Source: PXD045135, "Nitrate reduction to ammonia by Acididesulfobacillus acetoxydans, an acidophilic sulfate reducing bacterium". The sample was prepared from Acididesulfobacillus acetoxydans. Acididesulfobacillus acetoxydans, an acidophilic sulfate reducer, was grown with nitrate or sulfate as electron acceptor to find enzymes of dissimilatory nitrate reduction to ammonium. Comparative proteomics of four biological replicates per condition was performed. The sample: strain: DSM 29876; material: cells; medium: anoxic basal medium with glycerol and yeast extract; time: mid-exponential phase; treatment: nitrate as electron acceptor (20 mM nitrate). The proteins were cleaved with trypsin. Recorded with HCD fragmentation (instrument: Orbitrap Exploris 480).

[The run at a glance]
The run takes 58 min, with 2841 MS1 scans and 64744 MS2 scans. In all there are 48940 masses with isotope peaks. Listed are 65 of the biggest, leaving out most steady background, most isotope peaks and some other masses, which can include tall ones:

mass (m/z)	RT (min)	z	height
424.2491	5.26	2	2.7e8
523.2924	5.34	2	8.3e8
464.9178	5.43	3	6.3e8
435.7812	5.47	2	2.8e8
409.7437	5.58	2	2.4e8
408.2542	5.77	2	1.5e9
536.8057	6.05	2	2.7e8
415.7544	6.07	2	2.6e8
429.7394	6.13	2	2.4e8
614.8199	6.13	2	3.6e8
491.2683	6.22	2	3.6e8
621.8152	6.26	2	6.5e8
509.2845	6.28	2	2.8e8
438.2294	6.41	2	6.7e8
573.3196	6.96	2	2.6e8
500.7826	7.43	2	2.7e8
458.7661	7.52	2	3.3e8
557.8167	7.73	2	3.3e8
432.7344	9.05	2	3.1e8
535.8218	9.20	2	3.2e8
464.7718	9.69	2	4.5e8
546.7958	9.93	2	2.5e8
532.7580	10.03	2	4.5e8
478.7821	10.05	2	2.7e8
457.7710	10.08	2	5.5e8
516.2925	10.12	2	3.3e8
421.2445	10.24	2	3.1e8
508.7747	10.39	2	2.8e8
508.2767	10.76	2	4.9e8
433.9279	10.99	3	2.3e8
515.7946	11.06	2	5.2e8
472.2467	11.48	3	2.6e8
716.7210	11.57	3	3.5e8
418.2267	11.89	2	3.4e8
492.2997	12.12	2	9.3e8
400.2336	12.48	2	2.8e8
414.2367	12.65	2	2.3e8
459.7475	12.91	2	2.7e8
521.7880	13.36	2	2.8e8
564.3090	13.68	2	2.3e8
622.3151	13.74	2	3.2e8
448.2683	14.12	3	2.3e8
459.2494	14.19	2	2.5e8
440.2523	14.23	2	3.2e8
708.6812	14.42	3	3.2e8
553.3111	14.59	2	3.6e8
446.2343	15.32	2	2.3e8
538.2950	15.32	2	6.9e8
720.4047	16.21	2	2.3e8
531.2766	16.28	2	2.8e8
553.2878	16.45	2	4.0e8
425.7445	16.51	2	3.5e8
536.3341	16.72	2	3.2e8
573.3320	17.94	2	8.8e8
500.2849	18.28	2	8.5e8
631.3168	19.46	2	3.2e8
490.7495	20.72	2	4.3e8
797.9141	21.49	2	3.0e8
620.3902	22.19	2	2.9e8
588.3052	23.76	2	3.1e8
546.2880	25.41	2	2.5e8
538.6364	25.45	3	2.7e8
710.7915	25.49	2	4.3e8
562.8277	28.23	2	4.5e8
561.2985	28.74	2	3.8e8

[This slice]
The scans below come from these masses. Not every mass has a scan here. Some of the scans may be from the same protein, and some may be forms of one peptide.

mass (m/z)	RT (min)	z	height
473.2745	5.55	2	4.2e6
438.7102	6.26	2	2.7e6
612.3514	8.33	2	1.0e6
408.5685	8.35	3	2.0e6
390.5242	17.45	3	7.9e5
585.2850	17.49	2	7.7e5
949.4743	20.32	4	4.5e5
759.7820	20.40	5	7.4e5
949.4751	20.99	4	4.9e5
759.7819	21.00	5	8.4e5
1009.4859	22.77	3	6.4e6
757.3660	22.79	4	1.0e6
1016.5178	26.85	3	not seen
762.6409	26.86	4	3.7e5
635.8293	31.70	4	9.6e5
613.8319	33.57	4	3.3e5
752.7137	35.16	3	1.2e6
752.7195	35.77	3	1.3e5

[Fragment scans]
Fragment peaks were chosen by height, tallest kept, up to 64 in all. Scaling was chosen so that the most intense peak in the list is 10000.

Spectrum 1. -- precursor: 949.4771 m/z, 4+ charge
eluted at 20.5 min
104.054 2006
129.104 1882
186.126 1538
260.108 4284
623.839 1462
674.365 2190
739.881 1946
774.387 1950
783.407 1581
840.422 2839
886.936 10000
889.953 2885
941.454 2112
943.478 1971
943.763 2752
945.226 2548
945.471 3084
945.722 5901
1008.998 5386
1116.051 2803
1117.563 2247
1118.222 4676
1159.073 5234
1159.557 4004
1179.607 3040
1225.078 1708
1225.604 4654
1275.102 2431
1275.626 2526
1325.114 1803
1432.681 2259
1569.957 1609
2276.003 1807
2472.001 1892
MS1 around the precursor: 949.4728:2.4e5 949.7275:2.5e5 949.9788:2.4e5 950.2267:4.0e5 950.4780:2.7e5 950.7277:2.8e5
Assignments:
y12: 1225.60
y17++: 886.94
y18++ +L: 943.48
y19++ +M: 1009.00
y22++ +SNV: 1159.07
y31+++: 1117.56
b2 +MQ: 260.11
b11++: 623.84
b12++ +T: 674.37
b13++ +M: 739.88
b14++ +S: 783.41
b15++ +N: 840.42
b16++ +V: 889.95
y1-H2O: 129.10
prec-NH3++++: 945.23
int(GK): 186.13
imm M: 104.05
prec-NH3++++ M+1: 945.47
prec-NH3++++ M+2: 945.72
Top hit: MQGKPVKYSQVTMSNVMLPQHANPSGNVHGGEIMK
Confidence in the match: fairly high
From: Acyl-CoA hydrolase (DEACI_0894, A0A8S0WEL1)

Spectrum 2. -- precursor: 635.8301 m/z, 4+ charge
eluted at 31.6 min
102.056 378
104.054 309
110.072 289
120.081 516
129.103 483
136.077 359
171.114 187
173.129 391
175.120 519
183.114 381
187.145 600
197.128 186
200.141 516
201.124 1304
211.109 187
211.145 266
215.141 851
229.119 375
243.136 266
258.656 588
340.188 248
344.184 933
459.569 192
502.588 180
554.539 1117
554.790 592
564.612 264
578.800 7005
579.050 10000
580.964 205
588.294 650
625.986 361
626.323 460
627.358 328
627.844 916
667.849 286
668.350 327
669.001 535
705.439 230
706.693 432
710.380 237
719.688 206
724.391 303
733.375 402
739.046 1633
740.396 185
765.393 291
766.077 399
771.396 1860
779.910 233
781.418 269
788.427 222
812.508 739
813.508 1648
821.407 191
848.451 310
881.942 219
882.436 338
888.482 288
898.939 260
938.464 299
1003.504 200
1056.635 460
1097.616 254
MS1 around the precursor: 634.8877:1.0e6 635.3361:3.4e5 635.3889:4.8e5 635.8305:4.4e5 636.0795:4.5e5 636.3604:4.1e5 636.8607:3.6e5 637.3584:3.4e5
Assignments:
y1 +R: 175.12
y4++ +GRQ: 258.66
y11+++: 459.57
y12+++ +E: 502.59
y14+++ +GE: 564.61
y15++ +A: 881.94
y15+++: 588.29
y16++ +I: 938.46
y16+++: 625.99
y17+++ +E: 669.00
y18+++ +L: 706.69
y19+++ +P: 739.05
y19++++: 554.54
y20+++ +P: 771.40
y20++++: 578.80
b2 +EV: 229.12
b2-H2O: 211.11
b9-H2O: 888.48
a1: 102.06
a2: 201.12
int(PLE): 340.19
imm F: 120.08
y19++++ M+1: 554.79
y20++++ M+1: 579.05
y16+++ M+1: 626.32
y15++ M+1: 882.44
Top hit: EVPPLEIAGEEEGRLFEEGRQR
Confidence in the match: high
From: Acyl-CoA hydrolase (DEACI_0894, A0A8S0WEL1)

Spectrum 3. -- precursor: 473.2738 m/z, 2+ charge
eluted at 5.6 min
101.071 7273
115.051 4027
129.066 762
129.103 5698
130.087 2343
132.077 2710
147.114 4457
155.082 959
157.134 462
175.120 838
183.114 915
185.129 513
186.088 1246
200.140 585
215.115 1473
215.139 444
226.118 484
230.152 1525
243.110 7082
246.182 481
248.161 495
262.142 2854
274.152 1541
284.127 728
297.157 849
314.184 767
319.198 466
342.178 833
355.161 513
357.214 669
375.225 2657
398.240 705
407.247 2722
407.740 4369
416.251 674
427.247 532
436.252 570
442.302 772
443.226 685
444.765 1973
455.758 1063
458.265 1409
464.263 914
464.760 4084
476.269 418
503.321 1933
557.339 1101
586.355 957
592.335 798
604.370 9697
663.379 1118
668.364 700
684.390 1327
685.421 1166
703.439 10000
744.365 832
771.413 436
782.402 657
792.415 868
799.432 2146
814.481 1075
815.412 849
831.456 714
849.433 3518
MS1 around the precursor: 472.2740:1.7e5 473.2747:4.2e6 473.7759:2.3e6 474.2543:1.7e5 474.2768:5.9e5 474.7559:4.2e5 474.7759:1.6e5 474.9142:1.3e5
Assignments:
y1 +K: 147.11
y2 +D: 262.14
y3 +L: 375.23
y4 +K: 503.32
y5 +T: 604.37
y6 +V: 703.44
y7++ +Q: 416.25
y8++ +G: 444.77
b2 +GG: 115.05
b3 +Q: 243.11
b4 +V: 342.18
b5 +T: 443.23
b8 +KLD: 799.43
y1-H2O: 129.10
y1-NH3: 130.09
y3-H2O: 357.21
y5-H2O: 586.36
y6-H2O: 685.42
y7-H2O++: 407.25
y7-NH3++: 407.74
y8-NH3++: 436.25
b8-NH3: 782.40
a3: 215.12
a4: 314.18
prec-NH3++: 464.76
int(GQ): 186.09
int(TK): 230.15
int(VTKL): 442.30
int(TKLD): 458.27
imm Q: 101.07
Top hit: GGQVTKLDK
Confidence in the match: high
From: 4Fe-4S ferredoxin-type, iron-sulphur binding domain protein (DEACI_2849, A0A8S0XC87)

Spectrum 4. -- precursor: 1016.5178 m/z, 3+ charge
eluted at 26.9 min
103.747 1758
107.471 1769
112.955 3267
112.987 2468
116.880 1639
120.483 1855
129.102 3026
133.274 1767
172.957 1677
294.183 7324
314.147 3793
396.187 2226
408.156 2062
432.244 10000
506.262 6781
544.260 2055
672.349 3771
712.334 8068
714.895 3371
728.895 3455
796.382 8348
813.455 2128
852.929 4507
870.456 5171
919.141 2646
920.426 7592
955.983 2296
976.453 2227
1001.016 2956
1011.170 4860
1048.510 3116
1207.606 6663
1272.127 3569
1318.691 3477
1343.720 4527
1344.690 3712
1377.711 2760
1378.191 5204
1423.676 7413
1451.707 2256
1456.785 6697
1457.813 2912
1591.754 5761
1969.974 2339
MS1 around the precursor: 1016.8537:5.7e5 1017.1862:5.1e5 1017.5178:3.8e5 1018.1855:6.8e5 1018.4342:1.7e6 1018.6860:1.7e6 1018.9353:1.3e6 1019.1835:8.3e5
Assignments:
y2 +FK: 294.18
y4 +PD: 506.26
y8: 920.43
y9 +K: 1048.51
y12 +PYD: 1423.68
y12++: 712.33
y14 +PA: 1591.75
y14++: 796.38
y15++ +L: 852.93
b4: 314.15
b9: 870.46
b13: 1343.72
b13++: 672.35
b14 +L: 1456.79
b14++: 728.90
y1-H2O: 129.10
y26-NH3++: 1451.71
b5-NH3: 396.19
Top hit: AGGQVTKLDKVMDLPAPYDKPGMEPDFK
Confidence in the match: fairly high
From: 4Fe-4S ferredoxin-type, iron-sulphur binding domain protein (DEACI_2849, A0A8S0XC87)

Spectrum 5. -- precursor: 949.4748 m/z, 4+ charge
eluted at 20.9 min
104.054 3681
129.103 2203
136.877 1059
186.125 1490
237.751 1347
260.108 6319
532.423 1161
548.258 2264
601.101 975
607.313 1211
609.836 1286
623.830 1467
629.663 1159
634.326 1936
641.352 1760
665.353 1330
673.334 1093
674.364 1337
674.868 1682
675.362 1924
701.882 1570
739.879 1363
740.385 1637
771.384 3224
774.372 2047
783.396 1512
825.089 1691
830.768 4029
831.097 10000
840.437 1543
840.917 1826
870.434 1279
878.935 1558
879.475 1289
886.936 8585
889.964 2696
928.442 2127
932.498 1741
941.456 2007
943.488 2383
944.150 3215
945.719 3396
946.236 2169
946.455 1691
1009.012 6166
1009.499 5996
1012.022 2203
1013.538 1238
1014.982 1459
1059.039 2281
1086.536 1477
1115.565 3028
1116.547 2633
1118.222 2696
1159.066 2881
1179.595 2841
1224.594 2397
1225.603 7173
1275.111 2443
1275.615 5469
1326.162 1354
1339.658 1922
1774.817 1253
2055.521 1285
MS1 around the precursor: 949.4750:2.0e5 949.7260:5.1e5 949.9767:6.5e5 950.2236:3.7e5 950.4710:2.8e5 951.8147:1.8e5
The same precursor as scan 1 and at about the same time. The peaks in common include scan 1's b14++, b15++, b16++, y12, y17++, y18++, y19++ and y22++.
Assignments:
y6: 634.33
y7 +H: 771.38
y8 +V: 870.43
y12: 1225.60
y13 +N: 1339.66
y15++ +HA: 774.37
y17++ +PQ: 886.94
y18++ +L: 943.49
y19++ +M: 1009.01
y21++ +NV: 1115.57
y22++ +S: 1159.07
y23++ +M: 1224.59
y24++ +T: 1275.11
y28+++: 1009.50
b2 +MQ: 260.11
b6: 641.35
b8 +KY: 932.50
b11++ +SQV: 623.83
b12++ +T: 674.36
b13++ +M: 739.88
b14++ +S: 783.40
b15++ +N: 840.44
b16++ +V: 889.96
b18++ +ML: 1012.02
y1-H2O: 129.10
b12-H2O++: 665.35
b17-H2O++: 946.46
int(GK): 186.13
int(PQHAN): 548.26
imm M: 104.05
b12++ M+1: 674.87
b13++ M+1: 740.39
y24++ M+1: 1275.62
Top hit: MQGKPVKYSQVTMSNVMLPQHANPSGNVHGGEIMK
Confidence in the match: high
From: Acyl-CoA hydrolase (DEACI_0894, A0A8S0WEL1)

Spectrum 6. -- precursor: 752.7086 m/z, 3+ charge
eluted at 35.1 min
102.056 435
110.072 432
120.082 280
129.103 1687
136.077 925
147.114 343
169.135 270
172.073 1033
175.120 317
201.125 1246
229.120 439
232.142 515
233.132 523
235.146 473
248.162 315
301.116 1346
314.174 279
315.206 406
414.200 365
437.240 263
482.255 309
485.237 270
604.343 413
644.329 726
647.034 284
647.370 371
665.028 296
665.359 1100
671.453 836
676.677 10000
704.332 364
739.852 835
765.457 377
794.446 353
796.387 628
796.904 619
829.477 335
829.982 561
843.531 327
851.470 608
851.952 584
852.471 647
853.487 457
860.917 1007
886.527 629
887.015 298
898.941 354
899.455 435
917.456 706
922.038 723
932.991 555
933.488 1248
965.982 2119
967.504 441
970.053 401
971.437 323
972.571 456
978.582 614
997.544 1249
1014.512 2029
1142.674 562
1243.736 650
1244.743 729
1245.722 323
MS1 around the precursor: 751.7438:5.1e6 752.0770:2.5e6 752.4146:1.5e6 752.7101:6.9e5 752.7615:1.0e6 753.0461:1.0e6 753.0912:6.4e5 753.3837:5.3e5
Against scan 2, the neutral mass is about 284.19 Da lighter. Recurring here: that scan's b2 and y1. Moved by the same mass, divided by the ion's charge: that scan's y15++ to 739.85 (y13++ here), y16++ to 796.39 (y14++ here), y19+++ to 644.33 (y17+++ here), y20+++ to 676.68 (y18+++ here).
Assignments:
y1 +R: 175.12
y2 +G: 232.14
y8++: 482.26
y12++: 704.33
y13++ +A: 739.85
y14++ +I: 796.39
y15++ +E: 860.92
y16++ +L: 917.46
y17++ +P: 965.98
y17+++: 644.33
y18++ +P: 1014.51
y18+++: 676.68
b2 +EV: 229.12
b6: 665.36
a1: 102.06
a2: 201.13
int(EIA): 314.17
int(PPLE): 437.24
imm F: 120.08
Top hit: EVPPLEIAGEEEGRLFEEGR
Confidence in the match: fairly high
From: Acyl-CoA hydrolase (DEACI_0894, A0A8S0WEL1)
Further peaks fit a co-eluting peptide: NGELALEATLTGIETAPVKVTK, 3+, precursor 752.43. Ions: y1 147.11, b2 172.07, y2 248.16, b3 301.12, b4 414.20, b5 485.24, y6 671.45, y8 843.53, b9 899.46, y9 972.57, y12 1243.74

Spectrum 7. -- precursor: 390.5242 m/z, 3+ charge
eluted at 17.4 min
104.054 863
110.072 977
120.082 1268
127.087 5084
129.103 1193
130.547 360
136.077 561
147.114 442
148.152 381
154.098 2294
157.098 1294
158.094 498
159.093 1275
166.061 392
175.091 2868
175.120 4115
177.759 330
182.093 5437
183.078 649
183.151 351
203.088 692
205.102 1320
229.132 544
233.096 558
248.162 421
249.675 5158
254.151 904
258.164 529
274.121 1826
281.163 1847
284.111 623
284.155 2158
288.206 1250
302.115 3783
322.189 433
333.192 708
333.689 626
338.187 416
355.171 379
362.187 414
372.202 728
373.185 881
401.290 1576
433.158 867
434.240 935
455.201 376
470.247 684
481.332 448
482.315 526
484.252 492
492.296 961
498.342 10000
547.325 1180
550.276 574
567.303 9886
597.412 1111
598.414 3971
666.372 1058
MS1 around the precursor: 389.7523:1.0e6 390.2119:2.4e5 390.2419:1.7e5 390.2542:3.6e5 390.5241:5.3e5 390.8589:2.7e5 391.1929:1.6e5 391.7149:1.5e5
Assignments:
y1 +R: 175.12
y3 +SA: 333.19
y4 +H: 470.25
y5 +P: 567.30
y5++: 284.16
y6 +V: 666.37
y6++: 333.69
b2 +AM: 203.09
y1-NH3: 158.09
y2-NH3: 229.13
y5-NH3: 550.28
a2: 175.09
int(MDW): 433.16
imm M: 104.05
imm H: 110.07
imm W: 159.09
Top hit: AMDWVPHSAR
Confidence in the match: high
From: DNA-directed RNA polymerase (DEACI_0248, A0A8S0XCY8)

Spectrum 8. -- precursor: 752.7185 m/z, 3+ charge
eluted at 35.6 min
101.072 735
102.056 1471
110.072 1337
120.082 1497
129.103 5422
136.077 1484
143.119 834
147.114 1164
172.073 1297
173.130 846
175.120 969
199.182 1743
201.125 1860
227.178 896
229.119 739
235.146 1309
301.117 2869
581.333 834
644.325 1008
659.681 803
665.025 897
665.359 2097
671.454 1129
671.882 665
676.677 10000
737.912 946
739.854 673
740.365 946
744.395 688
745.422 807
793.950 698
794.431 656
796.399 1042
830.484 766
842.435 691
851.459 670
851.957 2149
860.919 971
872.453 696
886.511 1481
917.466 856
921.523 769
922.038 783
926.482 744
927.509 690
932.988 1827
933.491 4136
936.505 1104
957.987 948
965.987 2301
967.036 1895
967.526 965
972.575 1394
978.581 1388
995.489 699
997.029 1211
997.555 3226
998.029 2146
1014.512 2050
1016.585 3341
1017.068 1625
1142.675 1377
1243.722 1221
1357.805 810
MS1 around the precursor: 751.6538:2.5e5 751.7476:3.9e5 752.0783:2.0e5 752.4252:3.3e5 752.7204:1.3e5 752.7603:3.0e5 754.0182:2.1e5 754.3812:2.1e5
The same precursor as scan 6 and at about the same time. Shared peaks include that scan's y13++, y14++, y15++, y16++, y17++, y17+++, y18++ and y18+++.
Assignments:
y1 +R: 175.12
y13++: 739.85
y14++ +I: 796.40
y15++ +E: 860.92
y16++ +L: 917.47
y17++ +P: 965.99
y17+++: 644.33
y18++ +P: 1014.51
y18+++: 676.68
b2 +EV: 229.12
b6: 665.36
a1: 102.06
a2: 201.13
imm F: 120.08
Top hit: EVPPLEIAGEEEGRLFEEGR
Confidence in the match: fairly high
From: Acyl-CoA hydrolase (DEACI_0894, A0A8S0WEL1)

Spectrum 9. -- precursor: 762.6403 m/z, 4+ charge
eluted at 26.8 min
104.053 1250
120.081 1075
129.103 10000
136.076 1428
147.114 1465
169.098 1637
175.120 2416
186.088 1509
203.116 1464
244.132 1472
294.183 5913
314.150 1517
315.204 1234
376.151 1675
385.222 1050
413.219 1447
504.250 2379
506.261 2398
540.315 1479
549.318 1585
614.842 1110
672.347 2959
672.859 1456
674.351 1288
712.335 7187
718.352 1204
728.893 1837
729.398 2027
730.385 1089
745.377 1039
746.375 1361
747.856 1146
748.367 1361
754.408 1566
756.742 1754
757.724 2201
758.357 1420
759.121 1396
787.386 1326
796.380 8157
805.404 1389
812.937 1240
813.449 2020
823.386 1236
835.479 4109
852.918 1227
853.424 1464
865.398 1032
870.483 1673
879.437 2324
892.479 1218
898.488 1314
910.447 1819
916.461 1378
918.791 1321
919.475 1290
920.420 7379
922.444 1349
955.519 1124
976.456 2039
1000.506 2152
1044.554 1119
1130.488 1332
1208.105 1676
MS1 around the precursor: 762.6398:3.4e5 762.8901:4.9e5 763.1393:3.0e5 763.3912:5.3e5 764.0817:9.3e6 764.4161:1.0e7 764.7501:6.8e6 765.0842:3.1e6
The same neutral mass as scan 4, in a different charge state and at about the same time. The peaks in common include that scan's b13++, b14++, y2, y4, y8, y12++, y14++ and y15++.
Assignments:
y1 +K: 147.11
y2 +F: 294.18
y4 +PD: 506.26
y8: 920.42
y12++: 712.34
y13++ +A: 747.86
y14++ +P: 796.38
y15++ +L: 852.92
y16++ +D: 910.45
b3 +AGG: 186.09
b4 +Q: 314.15
b5 +V: 413.22
b9: 870.48
b11++ +KV: 549.32
b12++ +M: 614.84
b13++ +D: 672.35
b14++ +L: 728.89
b16++ +PA: 812.94
b19++ +PYD: 1000.51
b26+++: 918.79
y1-H2O: 129.10
y14-H2O++: 787.39
b11-H2O++: 540.32
a5: 385.22
int(PA): 169.10
int(DK): 244.13
int(PYD): 376.15
int(PYDK): 504.25
imm M: 104.05
imm F: 120.08
imm Y: 136.08
b14++ M+1: 729.40
y15++ M+1: 853.42
Top hit: AGGQVTKLDKVMDLPAPYDKPGMEPDFK
Confidence in the match: high
From: 4Fe-4S ferredoxin-type, iron-sulphur binding domain protein (DEACI_2849, A0A8S0XC87)

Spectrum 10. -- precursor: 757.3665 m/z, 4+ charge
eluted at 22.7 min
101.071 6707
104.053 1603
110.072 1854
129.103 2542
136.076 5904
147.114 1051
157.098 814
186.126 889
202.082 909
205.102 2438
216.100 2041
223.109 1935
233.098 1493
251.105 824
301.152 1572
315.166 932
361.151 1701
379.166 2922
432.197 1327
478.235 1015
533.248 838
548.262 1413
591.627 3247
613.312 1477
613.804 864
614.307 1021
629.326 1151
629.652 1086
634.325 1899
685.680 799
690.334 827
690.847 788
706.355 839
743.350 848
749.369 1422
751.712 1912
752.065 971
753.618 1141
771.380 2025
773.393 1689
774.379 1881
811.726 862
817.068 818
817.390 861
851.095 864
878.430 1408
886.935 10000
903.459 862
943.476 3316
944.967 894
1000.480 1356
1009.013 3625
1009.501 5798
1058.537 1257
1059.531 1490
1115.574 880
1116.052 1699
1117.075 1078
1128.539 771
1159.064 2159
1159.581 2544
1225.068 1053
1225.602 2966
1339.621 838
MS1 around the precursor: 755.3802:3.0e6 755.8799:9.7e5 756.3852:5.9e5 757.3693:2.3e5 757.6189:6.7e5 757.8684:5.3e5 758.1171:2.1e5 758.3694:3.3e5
Against scan 5, this peptide measures about 768.43 Da lighter. Recurring here: scan 5's y7, y12, y15++, y17++, y18++, y19++, y21++ and y22++.
Assignments:
y1 +K: 147.11
y6: 634.33
y7 +H: 771.38
y11: 1128.54
y12 +P: 1225.60
y12++: 613.31
y13 +N: 1339.62
y15++ +HA: 774.38
y17++ +PQ: 886.94
y17+++: 591.63
y18++ +L: 943.48
y18+++: 629.33
y19++ +M: 1009.01
y20++ +V: 1058.54
y21++ +N: 1115.57
y22++ +S: 1159.06
b2 +YS: 251.11
b3 +Q: 379.17
b4 +V: 478.24
b23+++: 817.39
y1-H2O: 129.10
y17-NH3++: 878.43
y19-NH3++: 1000.48
b2-H2O: 233.10
b3-H2O: 361.15
a2: 223.11
int(SN): 202.08
int(SQ): 216.10
int(SNV): 301.15
int(MSNV): 432.20
int(PQHAN): 548.26
imm Q: 101.07
imm M: 104.05
imm H: 110.07
imm Y: 136.08
Top hit: YSQVTMSNVMLPQHANPSGNVHGGEIMK
Confidence in the match: high
From: Acyl-CoA hydrolase (DEACI_0894, A0A8S0WEL1)

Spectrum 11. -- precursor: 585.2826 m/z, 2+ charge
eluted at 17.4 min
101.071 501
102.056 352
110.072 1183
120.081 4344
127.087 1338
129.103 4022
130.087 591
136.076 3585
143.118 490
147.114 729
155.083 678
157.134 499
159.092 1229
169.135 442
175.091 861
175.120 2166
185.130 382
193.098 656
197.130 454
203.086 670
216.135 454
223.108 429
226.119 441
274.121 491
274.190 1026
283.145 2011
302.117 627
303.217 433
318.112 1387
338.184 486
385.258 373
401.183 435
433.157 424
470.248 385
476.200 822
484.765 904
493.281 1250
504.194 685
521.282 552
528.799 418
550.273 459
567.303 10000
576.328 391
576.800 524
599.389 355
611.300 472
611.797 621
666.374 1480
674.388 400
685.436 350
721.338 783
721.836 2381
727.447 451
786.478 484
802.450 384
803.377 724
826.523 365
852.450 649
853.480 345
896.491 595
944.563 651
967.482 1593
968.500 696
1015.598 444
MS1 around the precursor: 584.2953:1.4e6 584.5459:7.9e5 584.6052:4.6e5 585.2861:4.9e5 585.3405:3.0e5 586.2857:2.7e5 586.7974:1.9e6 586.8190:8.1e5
The same neutral mass as scan 7, at another charge and at about the same time. Recurring here: scan 7's b2, y1, y4, y5 and y6.
Assignments:
y1 +R: 175.12
y4 +HSA: 470.25
y5 +P: 567.30
y6 +V: 666.37
y7 +W: 852.45
y8 +D: 967.48
b2 +AM: 203.09
b3 +D: 318.11
b4 +W: 504.19
y5-NH3: 550.27
a2: 175.09
a4: 476.20
int(DWV): 401.18
int(MDW): 433.16
imm H: 110.07
imm W: 159.09
Top hit: AMDWVPHSAR
Confidence in the match: high
From: DNA-directed RNA polymerase (DEACI_0248, A0A8S0XCY8)

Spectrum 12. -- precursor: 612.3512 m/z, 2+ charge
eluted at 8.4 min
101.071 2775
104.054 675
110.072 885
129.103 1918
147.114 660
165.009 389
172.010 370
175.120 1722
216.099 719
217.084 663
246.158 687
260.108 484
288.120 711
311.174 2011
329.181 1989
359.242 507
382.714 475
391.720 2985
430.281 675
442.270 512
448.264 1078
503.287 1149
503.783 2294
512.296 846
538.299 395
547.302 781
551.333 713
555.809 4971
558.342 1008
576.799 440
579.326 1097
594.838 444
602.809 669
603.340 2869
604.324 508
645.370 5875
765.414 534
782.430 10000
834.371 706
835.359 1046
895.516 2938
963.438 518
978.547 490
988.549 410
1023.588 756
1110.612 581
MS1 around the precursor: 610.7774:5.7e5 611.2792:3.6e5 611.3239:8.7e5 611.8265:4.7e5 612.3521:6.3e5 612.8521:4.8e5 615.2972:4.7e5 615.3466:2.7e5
Assignments:
y1 +R: 175.12
y2 +A: 246.16
y3 +I: 359.24
y4 +A: 430.28
y5 +Q: 558.34
y6 +S: 645.37
y7 +H: 782.43
y7++: 391.72
y8 +I: 895.52
y8++: 448.26
y9 +Q: 1023.59
y9++: 512.30
y10 +S: 1110.61
y10++: 555.81
b3 +ISQ: 329.18
b4 +I: 442.27
b5 +H: 579.33
b9: 978.55
y7-NH3: 765.41
y7-H2O++: 382.71
y9-H2O++: 503.29
y9-NH3++: 503.78
y10-NH3++: 547.30
b3-H2O: 311.17
a5: 551.33
prec-H2O++: 603.34
int(SQ): 216.10
imm Q: 101.07
imm H: 110.07
Top hit: ISQIHSQAIAR
Confidence in the match: high
From: DNA-directed RNA polymerase (DEACI_0248, A0A8S0XCY8)

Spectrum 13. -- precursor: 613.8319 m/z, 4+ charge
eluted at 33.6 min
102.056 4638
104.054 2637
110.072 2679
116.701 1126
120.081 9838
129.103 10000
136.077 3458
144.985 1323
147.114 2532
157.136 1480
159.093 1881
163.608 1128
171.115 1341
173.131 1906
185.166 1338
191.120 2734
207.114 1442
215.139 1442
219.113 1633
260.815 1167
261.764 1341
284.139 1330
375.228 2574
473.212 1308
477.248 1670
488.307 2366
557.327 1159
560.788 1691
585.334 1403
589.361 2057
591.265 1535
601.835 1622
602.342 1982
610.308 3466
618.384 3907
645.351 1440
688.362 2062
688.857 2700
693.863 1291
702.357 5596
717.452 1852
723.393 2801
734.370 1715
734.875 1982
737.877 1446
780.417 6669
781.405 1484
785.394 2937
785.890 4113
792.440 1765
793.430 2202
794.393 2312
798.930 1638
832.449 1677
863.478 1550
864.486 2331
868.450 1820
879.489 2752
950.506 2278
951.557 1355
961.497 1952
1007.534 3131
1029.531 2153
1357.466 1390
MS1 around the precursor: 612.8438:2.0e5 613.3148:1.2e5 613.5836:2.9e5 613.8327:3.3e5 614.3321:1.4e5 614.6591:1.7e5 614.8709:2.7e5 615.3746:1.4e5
Assignments: -
Top hit: unassigned

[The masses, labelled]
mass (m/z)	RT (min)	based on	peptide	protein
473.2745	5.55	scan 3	GGQVTKLDK	4Fe-4S ferredoxin-type, iron-sulphur binding domain protein (A0A8S0XC87)
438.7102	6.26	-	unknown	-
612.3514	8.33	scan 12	ISQIHSQAIAR	DNA-directed RNA polymerase (A0A8S0XCY8)
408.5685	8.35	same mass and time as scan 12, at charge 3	ISQIHSQAIAR	DNA-directed RNA polymerase (A0A8S0XCY8)
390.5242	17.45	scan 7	AMDWVPHSAR	DNA-directed RNA polymerase (A0A8S0XCY8)
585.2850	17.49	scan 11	AMDWVPHSAR	DNA-directed RNA polymerase (A0A8S0XCY8)
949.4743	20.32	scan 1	MQGKPVKYSQVTMSNVMLPQHANPSGNVHGGEIMK	Acyl-CoA hydrolase (A0A8S0WEL1)
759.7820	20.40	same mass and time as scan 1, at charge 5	MQGKPVKYSQVTMSNVMLPQHANPSGNVHGGEIMK	Acyl-CoA hydrolase (A0A8S0WEL1)
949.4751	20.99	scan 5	MQGKPVKYSQVTMSNVMLPQHANPSGNVHGGEIMK	Acyl-CoA hydrolase (A0A8S0WEL1)
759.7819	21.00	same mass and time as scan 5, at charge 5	MQGKPVKYSQVTMSNVMLPQHANPSGNVHGGEIMK	Acyl-CoA hydrolase (A0A8S0WEL1)
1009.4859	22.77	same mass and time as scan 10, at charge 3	YSQVTMSNVMLPQHANPSGNVHGGEIMK	Acyl-CoA hydrolase (A0A8S0WEL1)
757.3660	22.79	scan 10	YSQVTMSNVMLPQHANPSGNVHGGEIMK	Acyl-CoA hydrolase (A0A8S0WEL1)
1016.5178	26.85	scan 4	AGGQVTKLDKVMDLPAPYDKPGMEPDFK	4Fe-4S ferredoxin-type, iron-sulphur binding domain protein (A0A8S0XC87)
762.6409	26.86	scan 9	AGGQVTKLDKVMDLPAPYDKPGMEPDFK	4Fe-4S ferredoxin-type, iron-sulphur binding domain protein (A0A8S0XC87)
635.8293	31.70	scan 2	EVPPLEIAGEEEGRLFEEGRQR	Acyl-CoA hydrolase (A0A8S0WEL1)
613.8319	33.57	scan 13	unknown	-
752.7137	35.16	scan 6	EVPPLEIAGEEEGRLFEEGR	Acyl-CoA hydrolase (A0A8S0WEL1)
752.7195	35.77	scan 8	EVPPLEIAGEEEGRLFEEGR	Acyl-CoA hydrolase (A0A8S0WEL1)

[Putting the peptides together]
- Scans 1, 2, 5, 6, 8 and 10: 4 peptides of Acyl-CoA hydrolase (DEACI_0894, A0A8S0WEL1). These scans cover residues 1-35 and 125-146 of its 164 residues.
- Scans 3, 4 and 9: 2 peptides of 4Fe-4S ferredoxin-type, iron-sulphur binding domain protein (DEACI_2849, A0A8S0XC87). These scans cover residues 15-42 of its 535 residues.
- Scans 7, 11 and 12: 2 peptides of DNA-directed RNA polymerase (DEACI_0248, A0A8S0XCY8). These scans cover residues 92-101 and 230-240 of its 255 residues.